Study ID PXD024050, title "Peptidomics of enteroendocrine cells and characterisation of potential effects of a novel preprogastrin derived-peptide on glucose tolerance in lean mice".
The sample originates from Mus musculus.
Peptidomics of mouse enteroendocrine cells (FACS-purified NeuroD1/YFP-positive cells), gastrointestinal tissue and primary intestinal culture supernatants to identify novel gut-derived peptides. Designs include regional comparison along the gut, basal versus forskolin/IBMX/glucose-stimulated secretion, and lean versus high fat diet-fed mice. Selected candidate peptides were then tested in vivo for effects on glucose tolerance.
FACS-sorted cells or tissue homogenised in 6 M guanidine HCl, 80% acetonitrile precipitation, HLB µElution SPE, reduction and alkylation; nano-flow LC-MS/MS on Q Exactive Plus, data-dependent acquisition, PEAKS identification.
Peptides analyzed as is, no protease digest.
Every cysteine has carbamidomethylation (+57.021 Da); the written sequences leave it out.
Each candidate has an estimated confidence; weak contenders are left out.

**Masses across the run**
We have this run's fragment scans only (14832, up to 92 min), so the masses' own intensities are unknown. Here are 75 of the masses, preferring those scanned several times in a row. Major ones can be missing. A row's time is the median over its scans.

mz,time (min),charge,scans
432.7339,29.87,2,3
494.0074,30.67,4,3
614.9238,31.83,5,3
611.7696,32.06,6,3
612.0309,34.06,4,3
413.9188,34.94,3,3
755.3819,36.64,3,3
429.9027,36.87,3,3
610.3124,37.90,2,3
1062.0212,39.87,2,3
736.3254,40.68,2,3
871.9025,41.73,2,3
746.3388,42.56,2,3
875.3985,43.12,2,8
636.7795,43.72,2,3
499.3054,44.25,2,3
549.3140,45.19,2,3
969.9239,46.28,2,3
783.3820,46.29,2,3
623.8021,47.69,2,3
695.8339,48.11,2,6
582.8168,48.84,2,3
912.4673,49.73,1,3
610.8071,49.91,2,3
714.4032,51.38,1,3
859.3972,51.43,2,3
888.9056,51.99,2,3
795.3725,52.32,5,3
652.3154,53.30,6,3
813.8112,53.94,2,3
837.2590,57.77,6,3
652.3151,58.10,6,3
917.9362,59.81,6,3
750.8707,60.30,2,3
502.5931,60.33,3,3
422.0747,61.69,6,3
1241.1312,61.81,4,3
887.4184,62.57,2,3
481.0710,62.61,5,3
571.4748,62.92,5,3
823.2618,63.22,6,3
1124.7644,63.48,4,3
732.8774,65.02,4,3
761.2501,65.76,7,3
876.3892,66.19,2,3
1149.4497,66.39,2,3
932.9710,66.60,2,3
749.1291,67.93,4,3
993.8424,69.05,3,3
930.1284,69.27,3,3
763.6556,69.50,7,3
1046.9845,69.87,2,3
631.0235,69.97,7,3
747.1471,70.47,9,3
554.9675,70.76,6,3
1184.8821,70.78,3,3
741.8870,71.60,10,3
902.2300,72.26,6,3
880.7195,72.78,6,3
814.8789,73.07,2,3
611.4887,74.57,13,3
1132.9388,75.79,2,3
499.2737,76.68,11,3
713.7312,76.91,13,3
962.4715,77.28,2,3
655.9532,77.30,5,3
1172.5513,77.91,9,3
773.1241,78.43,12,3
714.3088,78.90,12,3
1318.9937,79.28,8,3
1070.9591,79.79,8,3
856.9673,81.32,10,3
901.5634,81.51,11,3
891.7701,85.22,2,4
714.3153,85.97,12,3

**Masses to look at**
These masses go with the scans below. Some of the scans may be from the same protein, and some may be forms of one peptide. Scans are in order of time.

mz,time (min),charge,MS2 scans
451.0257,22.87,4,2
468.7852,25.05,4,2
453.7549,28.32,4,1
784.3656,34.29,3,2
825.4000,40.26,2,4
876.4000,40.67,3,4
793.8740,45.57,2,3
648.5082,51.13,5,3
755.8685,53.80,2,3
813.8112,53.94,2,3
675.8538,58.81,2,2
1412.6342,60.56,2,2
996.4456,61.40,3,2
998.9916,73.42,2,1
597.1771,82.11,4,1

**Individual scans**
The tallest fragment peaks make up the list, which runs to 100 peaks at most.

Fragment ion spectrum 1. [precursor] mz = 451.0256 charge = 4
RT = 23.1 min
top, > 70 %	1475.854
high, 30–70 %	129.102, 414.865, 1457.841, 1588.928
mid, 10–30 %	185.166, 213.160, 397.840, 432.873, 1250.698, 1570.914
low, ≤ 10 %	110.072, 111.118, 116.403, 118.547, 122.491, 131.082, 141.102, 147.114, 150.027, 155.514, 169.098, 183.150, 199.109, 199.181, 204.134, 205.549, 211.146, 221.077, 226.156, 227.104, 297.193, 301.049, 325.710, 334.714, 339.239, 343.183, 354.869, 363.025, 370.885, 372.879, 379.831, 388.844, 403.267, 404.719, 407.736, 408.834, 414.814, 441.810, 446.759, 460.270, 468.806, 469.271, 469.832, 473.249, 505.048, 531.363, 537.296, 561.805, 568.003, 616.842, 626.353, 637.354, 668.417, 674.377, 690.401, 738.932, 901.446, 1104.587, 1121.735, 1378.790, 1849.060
Peak assignments: 110.072 (imm(H)), 129.102 (y1-H2O), 147.114 (y1), 183.150 (internal-LP-CO), 185.166 (a2), 204.134 (y2), 211.146 (internal-LP), 213.160 (b2), 226.156 (internal-PK), 334.714 (y6++), 339.239 (internal-LPK), 403.267 (y4), 446.759 (y8++), 460.270 (y12+++), 531.363 (y5), 561.805 (y10++), 568.003 (y15+++), 616.842 (y11-H2O++), 668.417 (y6), 1104.587 (y10-H2O), 1250.698 (y11), 1378.790 (y12), 1457.841 (y13-H2O), 1475.854 (y13), 1570.914 (y14-H2O), 1588.928 (y14)
Candidate: VLLPKKTESHHKAKGK
P(correct): 0.99
Alternatives: none

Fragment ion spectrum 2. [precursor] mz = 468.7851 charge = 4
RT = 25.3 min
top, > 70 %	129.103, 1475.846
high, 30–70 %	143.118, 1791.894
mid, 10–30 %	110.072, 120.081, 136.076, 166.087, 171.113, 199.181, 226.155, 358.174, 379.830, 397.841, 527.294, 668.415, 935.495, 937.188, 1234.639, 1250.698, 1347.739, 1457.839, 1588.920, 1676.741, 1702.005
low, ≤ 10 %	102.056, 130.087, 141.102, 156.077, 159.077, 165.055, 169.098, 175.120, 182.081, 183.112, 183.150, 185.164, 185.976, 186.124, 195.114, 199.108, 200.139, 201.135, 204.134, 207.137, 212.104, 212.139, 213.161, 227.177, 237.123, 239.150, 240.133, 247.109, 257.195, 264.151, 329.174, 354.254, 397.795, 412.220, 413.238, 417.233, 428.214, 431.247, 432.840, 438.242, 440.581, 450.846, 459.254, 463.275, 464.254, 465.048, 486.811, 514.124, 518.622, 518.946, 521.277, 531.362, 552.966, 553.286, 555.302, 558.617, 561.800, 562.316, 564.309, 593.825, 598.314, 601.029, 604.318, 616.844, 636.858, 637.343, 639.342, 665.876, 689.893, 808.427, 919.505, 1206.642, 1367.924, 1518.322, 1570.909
Against scan 1, the neutral mass is about 71.04 Da heavier. The peaks in common include that scan's y2, y5, y6, y10++, y11, y13 and y14.
Peak assignments: 102.056 (imm(E)), 110.072 (imm(H)), 129.103 (y1-H2O), 130.087 (y1-NH3), 143.118 (a2), 171.113 (b2), 186.124 (y2-H2O), 204.134 (y2), 438.242 (y8-NH3++), 531.362 (y5), 553.286 (y10-NH3++), 561.800 (y10++), 601.029 (y16+++), 616.844 (y11-H2O++), 668.415 (y6), 689.893 (y12++), 1250.698 (y11), 1457.839 (y13-H2O), 1475.846 (y13), 1570.909 (y14-H2O), 1588.920 (y14), 1702.005 (y15)
Candidate: AVLLPKKTESHHKAKGK
P(correct): 0.99
Alternatives: none

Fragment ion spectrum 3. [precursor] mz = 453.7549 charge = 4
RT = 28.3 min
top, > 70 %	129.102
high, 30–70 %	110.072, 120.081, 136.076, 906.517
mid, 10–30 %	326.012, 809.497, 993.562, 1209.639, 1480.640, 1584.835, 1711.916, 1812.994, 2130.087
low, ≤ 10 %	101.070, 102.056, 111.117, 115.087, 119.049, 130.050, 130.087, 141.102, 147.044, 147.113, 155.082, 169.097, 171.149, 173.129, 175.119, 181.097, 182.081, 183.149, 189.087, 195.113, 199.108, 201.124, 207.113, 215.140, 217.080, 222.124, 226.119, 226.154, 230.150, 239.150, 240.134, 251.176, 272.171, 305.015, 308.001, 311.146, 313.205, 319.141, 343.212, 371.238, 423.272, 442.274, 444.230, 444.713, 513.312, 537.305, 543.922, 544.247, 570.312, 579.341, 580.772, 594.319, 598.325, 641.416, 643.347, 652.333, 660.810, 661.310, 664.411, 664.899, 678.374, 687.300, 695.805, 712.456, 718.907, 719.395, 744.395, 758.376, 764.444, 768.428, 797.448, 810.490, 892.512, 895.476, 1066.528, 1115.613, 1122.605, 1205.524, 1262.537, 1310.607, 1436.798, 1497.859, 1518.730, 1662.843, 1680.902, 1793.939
Peak assignments: 537.305 (b15+++), 594.319 (y11++), 643.347 (y6), 744.395 (y14++), 758.376 (y7), 1436.798 (b14-NH3), 1584.835 (y15)
Candidate: KVPGKDTVTKDNGIRPS
P(correct): 0.90
Alternatives: none

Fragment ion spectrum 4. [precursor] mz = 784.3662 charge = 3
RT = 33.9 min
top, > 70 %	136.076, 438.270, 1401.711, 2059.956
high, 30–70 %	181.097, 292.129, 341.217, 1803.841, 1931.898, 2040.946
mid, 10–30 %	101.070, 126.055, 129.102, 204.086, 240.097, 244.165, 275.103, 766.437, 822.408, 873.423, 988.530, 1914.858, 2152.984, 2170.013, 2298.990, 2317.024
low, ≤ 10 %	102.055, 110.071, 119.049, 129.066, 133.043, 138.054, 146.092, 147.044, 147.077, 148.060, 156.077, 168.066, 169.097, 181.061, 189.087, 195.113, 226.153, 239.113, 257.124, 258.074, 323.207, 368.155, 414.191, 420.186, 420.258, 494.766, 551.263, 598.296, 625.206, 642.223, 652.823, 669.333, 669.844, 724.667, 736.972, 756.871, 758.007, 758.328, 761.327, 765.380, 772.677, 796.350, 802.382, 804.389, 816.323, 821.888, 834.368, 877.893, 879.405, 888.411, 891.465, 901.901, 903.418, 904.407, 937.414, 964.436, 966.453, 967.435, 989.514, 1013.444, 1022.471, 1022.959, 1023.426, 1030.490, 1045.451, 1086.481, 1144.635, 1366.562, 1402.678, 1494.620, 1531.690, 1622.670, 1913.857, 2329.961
Peak assignments: 101.070 (imm(Q)), 129.102 (y1-H2O), 133.043 (imm(C(cam))), 136.076 (imm(Y)), 195.113 (internal-PP), 226.153 (y2-H2O), 244.165 (y2), 257.124 (internal-QQ), 275.103 (b2-NH3), 292.129 (b2), 323.207 (y3-H2O), 341.217 (y3), 414.191 (internal-PCR), 420.186 (b3), 420.258 (y4-H2O), 438.270 (y4), 494.766 (y9++), 551.263 (internal-PPPVC), 598.296 (y5), 756.871 (y13-NH3++), 765.380 (y13++), 822.408 (y14++), 891.465 (y8), 966.453 (y16++), 988.530 (y9), 1030.490 (y17++), 1045.451 (b17-H2O++), 1144.635 (y10), 1401.711 (y12), 1803.841 (y15), 1914.858 (y16-NH3), 1931.898 (y16), 2059.956 (y17)
Candidate: YQQQCNQPCRPPPVCPPPK
P(correct): 0.99
Alternatives: none

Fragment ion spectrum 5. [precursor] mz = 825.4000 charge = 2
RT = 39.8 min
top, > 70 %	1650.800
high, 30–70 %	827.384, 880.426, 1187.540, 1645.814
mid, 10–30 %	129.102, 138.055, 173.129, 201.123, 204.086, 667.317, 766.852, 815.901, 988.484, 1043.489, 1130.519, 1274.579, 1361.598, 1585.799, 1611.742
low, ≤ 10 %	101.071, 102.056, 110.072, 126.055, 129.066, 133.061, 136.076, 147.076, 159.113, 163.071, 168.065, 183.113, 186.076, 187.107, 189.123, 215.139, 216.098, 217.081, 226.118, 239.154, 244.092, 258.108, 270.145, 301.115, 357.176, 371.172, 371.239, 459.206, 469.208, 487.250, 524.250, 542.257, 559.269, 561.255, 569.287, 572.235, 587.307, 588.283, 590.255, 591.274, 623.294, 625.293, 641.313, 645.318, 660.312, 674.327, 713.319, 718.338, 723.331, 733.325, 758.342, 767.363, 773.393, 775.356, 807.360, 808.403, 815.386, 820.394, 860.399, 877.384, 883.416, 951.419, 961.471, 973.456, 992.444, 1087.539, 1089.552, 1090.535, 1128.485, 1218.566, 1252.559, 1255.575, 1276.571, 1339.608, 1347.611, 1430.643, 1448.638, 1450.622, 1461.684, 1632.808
Peak assignments: 102.056 (imm(E)), 159.113 (a2), 187.107 (b2), 189.123 (y2), 559.269 (b5), 561.255 (y5), 660.312 (b6), 674.327 (b13++), 723.331 (y14-H2O++), 758.342 (b15-NH3++), 766.852 (b15++), 773.393 (b7), 877.384 (y9), 961.471 (b9), 973.456 (y10-NH3), 1089.552 (b11), 1218.566 (b12), 1347.611 (b13), 1461.684 (b14)
Candidate: SVKEDTLSTGAEENAV
P(correct): 0.90
Alternatives: none
Probably mixed in: VTSSSGSYGGVRGGSFSG/2 at m/z 824.88, with 163.071 (y2), 201.123 (b2), 880.426 (y10), 1043.489 (y11), 1130.519 (y12), 1187.540 (y13), 1339.608 (b15), 1361.598 (y15), 1448.638 (y16)

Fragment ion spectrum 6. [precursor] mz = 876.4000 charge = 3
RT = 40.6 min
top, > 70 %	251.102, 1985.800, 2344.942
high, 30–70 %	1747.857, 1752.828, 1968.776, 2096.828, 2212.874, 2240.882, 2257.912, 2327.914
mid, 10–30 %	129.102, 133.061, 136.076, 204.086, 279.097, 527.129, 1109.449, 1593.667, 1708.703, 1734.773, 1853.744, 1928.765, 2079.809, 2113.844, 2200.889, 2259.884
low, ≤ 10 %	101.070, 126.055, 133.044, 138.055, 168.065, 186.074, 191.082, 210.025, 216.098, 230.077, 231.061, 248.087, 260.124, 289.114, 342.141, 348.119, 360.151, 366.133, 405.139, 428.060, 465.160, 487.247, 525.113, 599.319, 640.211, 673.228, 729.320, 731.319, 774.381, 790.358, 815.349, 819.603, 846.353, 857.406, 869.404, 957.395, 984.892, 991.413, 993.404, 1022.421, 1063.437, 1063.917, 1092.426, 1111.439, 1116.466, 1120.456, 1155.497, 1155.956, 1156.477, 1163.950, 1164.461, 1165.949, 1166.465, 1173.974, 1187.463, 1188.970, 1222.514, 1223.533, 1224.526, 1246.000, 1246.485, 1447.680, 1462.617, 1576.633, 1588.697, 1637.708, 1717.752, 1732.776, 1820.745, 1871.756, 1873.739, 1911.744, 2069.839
Peak assignments: none made
Candidate: no confident match
A peptide near this m/z would explain some peaks: DYSGSQGGYDRYSGGNYRDNYDN/3 at m/z 875.02, with 133.061 (y1), 248.087 (y2), 279.097 (b2), 1593.667 (y13), 1708.703 (y14), 1871.756 (y15), 1985.800 (y17), 2200.889 (y19), 2257.912 (y20), 2344.942 (y21)

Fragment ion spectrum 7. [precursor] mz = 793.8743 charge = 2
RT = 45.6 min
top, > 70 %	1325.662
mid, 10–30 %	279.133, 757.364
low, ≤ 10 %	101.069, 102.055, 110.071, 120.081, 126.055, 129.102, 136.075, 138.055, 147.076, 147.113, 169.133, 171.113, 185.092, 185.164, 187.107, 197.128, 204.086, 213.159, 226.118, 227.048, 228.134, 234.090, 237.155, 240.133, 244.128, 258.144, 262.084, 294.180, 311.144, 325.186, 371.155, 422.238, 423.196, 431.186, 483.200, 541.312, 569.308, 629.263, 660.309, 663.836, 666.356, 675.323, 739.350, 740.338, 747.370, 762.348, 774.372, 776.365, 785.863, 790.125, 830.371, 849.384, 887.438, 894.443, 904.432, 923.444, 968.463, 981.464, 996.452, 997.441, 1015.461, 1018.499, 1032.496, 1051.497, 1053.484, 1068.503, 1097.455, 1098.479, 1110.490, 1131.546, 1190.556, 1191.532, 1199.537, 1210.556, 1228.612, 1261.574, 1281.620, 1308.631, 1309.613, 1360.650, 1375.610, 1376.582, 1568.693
Peak assignments: 101.069 (imm(Q)), 120.081 (imm(F)), 129.102 (y1-H2O), 147.113 (y1), 169.133 (internal-PV-CO), 197.128 (internal-PV), 228.134 (internal-VQ), 234.090 (a2), 258.144 (y2-NH3), 262.084 (b2), 294.180 (internal-PPV), 325.186 (internal-PVQ), 422.238 (internal-PPVQ), 483.200 (internal-PPCQ), 569.308 (internal-PPVQF), 660.309 (y5), 666.356 (internal-PPVQFP), 740.338 (y6-NH3), 757.364 (y6), 904.432 (y7), 1015.461 (y8-NH3), 1032.496 (y8), 1131.546 (y9), 1228.612 (y10), 1308.631 (y11-NH3), 1325.662 (y11)
Candidate: TCPPVQFPPCQQK
P(correct): 0.99
Alternatives: none

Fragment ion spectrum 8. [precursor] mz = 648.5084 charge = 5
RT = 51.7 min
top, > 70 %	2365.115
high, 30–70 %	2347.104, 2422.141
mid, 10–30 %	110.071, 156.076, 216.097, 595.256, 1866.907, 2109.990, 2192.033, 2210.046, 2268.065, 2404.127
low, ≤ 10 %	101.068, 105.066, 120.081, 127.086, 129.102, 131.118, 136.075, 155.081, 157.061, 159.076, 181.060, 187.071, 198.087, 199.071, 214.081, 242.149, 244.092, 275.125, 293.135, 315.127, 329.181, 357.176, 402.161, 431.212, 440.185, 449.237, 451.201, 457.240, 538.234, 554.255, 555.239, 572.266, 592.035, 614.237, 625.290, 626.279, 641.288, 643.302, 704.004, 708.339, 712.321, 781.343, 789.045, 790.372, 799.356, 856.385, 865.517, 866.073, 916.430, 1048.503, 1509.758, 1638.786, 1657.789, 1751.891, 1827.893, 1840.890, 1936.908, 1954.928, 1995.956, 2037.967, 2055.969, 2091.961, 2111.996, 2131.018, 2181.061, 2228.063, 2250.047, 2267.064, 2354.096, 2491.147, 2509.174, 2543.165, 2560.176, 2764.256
Peak assignments: none made
Candidate: unknown

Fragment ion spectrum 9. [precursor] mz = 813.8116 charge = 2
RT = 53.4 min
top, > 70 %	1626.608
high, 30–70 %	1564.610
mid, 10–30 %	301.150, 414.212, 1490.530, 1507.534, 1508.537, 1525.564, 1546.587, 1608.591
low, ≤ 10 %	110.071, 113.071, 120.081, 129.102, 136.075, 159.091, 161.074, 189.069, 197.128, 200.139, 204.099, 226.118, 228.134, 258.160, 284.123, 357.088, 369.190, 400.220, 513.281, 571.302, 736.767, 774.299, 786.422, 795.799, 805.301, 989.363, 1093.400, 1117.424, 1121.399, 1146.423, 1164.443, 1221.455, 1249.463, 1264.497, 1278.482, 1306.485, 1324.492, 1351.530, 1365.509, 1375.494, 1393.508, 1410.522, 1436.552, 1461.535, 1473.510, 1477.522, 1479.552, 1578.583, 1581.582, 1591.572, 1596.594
Peak assignments: none made
Candidate: no confident match

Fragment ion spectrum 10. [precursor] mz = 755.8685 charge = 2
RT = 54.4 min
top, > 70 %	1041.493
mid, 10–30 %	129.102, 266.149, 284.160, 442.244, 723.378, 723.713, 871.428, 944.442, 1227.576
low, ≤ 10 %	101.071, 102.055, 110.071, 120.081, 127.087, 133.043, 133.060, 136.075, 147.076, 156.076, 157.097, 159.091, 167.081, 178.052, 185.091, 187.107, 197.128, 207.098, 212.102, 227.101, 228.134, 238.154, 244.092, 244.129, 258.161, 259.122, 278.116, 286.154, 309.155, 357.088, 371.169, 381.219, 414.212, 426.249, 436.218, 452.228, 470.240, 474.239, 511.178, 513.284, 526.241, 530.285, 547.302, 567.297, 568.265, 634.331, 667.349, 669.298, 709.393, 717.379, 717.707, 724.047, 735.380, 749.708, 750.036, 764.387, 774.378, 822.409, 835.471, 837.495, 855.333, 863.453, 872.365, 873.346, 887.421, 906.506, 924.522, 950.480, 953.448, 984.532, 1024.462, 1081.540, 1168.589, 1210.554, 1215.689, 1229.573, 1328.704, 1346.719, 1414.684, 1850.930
Peak assignments: 133.043 (imm(C(cam))), 157.097 (a2), 159.091 (imm(W)), 167.081 (b2-H2O), 185.091 (b2), 187.107 (internal-SV), 197.128 (internal-PV), 258.161 (internal-VW-CO), 266.149 (b3-H2O), 278.116 (y2), 284.160 (b3), 286.154 (internal-VW), 442.244 (a4), 452.228 (b4-H2O), 470.240 (b4), 474.239 (y4), 567.297 (b5), 568.265 (internal-PGPCR), 887.421 (y7), 944.442 (y8), 1024.462 (y9-NH3), 1041.493 (y9), 1210.554 (y10-NH3), 1227.576 (y10)
Candidate: PSVWPGPCRPVVC
P(correct): 0.99
Alternatives: none

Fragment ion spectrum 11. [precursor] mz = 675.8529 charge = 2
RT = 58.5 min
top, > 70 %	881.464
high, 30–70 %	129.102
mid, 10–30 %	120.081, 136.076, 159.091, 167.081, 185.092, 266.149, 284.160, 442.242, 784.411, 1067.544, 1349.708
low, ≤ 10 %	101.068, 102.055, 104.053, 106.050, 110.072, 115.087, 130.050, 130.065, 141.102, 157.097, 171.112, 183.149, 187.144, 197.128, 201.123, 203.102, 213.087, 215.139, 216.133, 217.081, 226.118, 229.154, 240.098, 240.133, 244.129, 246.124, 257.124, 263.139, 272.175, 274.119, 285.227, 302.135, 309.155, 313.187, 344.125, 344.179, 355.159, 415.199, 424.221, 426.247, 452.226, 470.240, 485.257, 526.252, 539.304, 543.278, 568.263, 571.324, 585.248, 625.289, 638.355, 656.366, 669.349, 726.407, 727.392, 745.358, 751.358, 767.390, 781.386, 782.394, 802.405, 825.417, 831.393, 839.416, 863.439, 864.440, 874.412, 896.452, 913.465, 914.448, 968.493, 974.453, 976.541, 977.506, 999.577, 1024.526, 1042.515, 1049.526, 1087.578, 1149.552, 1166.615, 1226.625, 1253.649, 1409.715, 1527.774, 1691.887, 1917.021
Against scan 10, the neutral mass is about 160.03 Da lighter. Shared peaks include that scan's b2, b3 and b4. Shifted by that mass: scan 10's y7 to 727.392 (y6 here), y8 to 784.411 (y7 here), y9 to 881.464 (y8 here), y10 to 1067.544 (y9 here).
Peak assignments: 157.097 (a2), 159.091 (imm(W)), 167.081 (b2-H2O), 185.092 (b2), 197.128 (internal-PV), 266.149 (b3-H2O), 284.160 (b3), 442.242 (a4), 452.226 (b4-H2O), 470.240 (b4), 568.263 (internal-PGPCR), 727.392 (y6), 767.390 (y7-NH3), 784.411 (y7), 864.440 (y8-NH3), 881.464 (y8), 1067.544 (y9), 1166.615 (y10), 1253.649 (y11)
Candidate: PSVWPGPCRPVV
P(correct): 0.98
Alternatives: none

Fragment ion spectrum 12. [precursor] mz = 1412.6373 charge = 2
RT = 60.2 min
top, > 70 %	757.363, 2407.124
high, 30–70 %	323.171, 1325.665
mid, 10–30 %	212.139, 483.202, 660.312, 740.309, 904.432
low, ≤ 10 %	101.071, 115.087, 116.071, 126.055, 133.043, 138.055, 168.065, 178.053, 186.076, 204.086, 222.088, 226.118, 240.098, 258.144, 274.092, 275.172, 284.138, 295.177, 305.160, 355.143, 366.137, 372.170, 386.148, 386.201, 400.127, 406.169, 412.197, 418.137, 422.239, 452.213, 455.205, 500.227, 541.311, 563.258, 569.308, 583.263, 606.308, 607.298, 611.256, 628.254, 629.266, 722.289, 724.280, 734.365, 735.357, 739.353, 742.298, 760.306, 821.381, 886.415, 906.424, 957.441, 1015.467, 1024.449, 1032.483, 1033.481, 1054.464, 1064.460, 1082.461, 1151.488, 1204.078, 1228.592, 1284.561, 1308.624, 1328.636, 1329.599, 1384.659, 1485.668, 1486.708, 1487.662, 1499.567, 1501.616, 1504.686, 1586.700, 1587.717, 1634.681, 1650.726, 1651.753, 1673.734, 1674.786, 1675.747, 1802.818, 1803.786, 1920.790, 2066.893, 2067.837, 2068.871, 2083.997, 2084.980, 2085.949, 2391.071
Relative to scan 7, this peptide measures about 1237.53 Da heavier. Recurring here: scan 7's y5, y6, y7, y8 and y11.
Peak assignments: 101.071 (imm(Q)), 133.043 (imm(C(cam))), 226.118 (internal-PQ), 240.098 (b2-H2O), 258.144 (y2-NH3), 275.172 (y2), 284.138 (internal-PW), 323.171 (internal-PPQ), 355.143 (internal-CPP), 386.148 (internal-QCP), 386.201 (y3-NH3), 400.127 (b3-H2O), 412.197 (internal-QPW), 418.137 (b3), 422.239 (internal-PPVQ), 483.202 (internal-QCPP), 563.258 (y4), 569.308 (internal-PPVQF), 611.256 (internal-PPCQQ), 660.312 (y5), 722.289 (b6-H2O), 740.309 (b6), 757.363 (y6), 760.306 (internal-PWQSTC), 904.432 (y7), 1015.467 (y8-NH3), 1032.483 (y8), 1151.488 (b9), 1204.078 (y20++), 1308.624 (y11-NH3), 1325.665 (y11), 2084.980 (y17), 2407.124 (y20)
Candidate: EQCPPQPWQSTCPPVQFPPCQQK
P(correct): 0.99
Alternatives: none

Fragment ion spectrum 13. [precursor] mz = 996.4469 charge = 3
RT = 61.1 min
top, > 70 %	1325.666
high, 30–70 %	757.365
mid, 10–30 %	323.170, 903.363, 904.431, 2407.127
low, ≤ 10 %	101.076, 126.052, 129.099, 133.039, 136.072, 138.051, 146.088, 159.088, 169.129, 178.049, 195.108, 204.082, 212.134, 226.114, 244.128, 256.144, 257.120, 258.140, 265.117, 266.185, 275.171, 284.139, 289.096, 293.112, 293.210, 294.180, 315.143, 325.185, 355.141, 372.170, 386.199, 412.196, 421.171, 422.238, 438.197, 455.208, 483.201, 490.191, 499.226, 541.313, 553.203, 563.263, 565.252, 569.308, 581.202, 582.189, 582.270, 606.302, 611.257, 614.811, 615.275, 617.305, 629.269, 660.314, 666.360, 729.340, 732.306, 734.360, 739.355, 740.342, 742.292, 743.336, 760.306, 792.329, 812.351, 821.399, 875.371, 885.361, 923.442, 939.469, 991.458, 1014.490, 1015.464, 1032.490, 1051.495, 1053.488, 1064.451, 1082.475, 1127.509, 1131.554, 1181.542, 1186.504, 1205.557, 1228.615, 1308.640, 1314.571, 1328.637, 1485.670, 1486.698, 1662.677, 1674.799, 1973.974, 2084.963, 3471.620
Against scan 12, the neutral mass is about 163.06 Da heavier. The peaks in common include scan 12's y4, y5, y6, y7, y8, y11, y17 and y20. Moved by the same mass: scan 12's b3 to 581.202 (b4 here), b6 to 903.363 (b7 here).
Peak assignments: 256.144 (internal-PW-CO), 265.117 (a2), 275.171 (y2), 284.139 (internal-PW), 289.096 (internal-QC), 293.112 (b2), 294.180 (internal-PPV), 315.143 (internal-WQ), 323.170 (internal-PPQ), 325.185 (internal-PVQ), 355.141 (internal-CPP), 386.199 (y3-NH3), 412.196 (internal-QPW), 421.171 (b3), 422.238 (internal-PPVQ), 483.201 (internal-QCPP), 499.226 (internal-PWQS), 553.203 (a4), 563.263 (y4), 569.308 (internal-PPVQF), 581.202 (b4), 606.302 (y10-NH3++), 611.257 (internal-PPCQQ), 614.811 (y10++), 660.314 (y5), 666.360 (internal-PPVQFP), 734.360 (internal-PPQPWQ), 740.342 (y6-NH3), 757.365 (y6), 760.306 (internal-PWQSTC), 875.371 (a7), 885.361 (b7-H2O), 903.363 (b7), 904.431 (y7), 1015.464 (y8-NH3), 1032.490 (y8), 1131.554 (y9), 1186.504 (b9), 1228.615 (y10), 1308.640 (y11-NH3), 1325.666 (y11), 1662.677 (b13), 2084.963 (y17), 2407.127 (y20)
Candidate: YEQCPPQPWQSTCPPVQFPPCQQK
P(correct): 0.99
Alternatives: none

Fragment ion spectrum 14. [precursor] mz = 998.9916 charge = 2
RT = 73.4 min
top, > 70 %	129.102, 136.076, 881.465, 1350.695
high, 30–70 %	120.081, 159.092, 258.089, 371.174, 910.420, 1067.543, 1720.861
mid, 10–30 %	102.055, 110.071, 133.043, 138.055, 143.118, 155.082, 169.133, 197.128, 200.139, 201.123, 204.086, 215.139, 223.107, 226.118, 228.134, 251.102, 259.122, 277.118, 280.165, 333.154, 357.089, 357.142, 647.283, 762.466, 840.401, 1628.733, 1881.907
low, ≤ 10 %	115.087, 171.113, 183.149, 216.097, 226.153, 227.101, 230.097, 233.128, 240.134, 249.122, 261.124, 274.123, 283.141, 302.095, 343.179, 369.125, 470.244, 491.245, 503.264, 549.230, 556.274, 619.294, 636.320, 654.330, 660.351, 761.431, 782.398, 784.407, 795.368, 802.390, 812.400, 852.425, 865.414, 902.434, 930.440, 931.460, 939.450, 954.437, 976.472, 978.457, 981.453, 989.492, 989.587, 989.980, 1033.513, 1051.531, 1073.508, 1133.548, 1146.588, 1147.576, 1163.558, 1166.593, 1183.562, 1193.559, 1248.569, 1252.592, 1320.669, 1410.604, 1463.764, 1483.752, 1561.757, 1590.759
Against scan 11, this peptide measures about 646.28 Da heavier. Shared peaks include that scan's y7, y8 and y9. Shifted by that mass: that scan's b3 to 930.440 (b8 here).
Peak assignments: 102.055 (imm(E)), 120.081 (imm(F)), 133.043 (imm(C(cam))), 159.092 (imm(W)), 249.122 (a2), 277.118 (b2), 371.174 (internal-PCL), 619.294 (a5), 647.283 (b5), 654.330 (internal-PCLPSV), 784.407 (y7), 812.400 (y14++), 852.425 (y15-NH3++), 881.465 (y8), 930.440 (b8), 989.980 (precursor-H2O++), 1067.543 (y9), 1252.592 (b11-H2O), 1350.695 (y12), 1463.764 (y13), 1720.861 (y15)
Candidate: FEPCLPSVWPGPCRPVV
P(correct): 0.95
Alternatives: none

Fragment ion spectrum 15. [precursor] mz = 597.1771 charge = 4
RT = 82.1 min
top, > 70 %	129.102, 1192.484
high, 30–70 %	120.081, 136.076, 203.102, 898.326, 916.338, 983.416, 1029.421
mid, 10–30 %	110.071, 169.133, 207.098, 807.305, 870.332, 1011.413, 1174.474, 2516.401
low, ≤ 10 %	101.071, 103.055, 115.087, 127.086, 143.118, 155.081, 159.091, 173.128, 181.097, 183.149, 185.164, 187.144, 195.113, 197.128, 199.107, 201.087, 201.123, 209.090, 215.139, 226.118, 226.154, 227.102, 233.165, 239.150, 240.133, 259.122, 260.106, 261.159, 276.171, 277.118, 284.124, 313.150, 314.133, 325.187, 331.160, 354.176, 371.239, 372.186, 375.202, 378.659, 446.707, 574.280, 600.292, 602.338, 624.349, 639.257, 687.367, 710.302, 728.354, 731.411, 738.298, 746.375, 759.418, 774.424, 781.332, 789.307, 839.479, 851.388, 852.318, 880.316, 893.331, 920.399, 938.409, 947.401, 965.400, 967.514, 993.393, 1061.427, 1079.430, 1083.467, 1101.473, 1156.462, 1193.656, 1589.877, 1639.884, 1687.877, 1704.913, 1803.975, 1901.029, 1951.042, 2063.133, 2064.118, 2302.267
Peak assignments: none made
Candidate: no peptide assigned

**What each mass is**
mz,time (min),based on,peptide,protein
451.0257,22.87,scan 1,VLLPKKTESHHKAKGK,H2ac4 (or a close relative)
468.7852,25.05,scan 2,AVLLPKKTESHHKAKGK,H2ac4 (or a close relative)
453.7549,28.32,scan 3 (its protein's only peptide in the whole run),KVPGKDTVTKDNGIRPS,Hadhb (rests on one peptide)
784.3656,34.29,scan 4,YQQQCNQPCRPPPVCPPPK,Sprr2a1
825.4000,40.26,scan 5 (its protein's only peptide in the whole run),SVKEDTLSTGAEENAV,Bcas1 (rests on one peptide)
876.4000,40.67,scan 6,unknown,-
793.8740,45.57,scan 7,TCPPVQFPPCQQK,Sprr2a1
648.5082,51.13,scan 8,unknown,-
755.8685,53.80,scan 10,PSVWPGPCRPVVC,Sprr2a1
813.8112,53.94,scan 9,unknown,-
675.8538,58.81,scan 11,PSVWPGPCRPVV,Sprr2a1
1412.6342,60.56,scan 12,EQCPPQPWQSTCPPVQFPPCQQK,Sprr2a1
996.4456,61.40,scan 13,YEQCPPQPWQSTCPPVQFPPCQQK,Sprr2a1
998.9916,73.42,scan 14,FEPCLPSVWPGPCRPVV,Sprr2a1
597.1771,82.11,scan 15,unknown,-

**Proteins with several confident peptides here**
- Scans 1 and 2: 2 peptides of Histone H2A type 1-B (H2ac4, C0HKE1). These scans cover residues 114-130 of its 130 residues. Each could also come from a close relative.
- Scans 4, 7, 10, 11, 12, 13 and 14: 7 peptides of Small proline-rich protein 2A1 (Sprr2a1, Q9CQK8). These scans cover residues 4-22 and 42-83 of its 83 residues.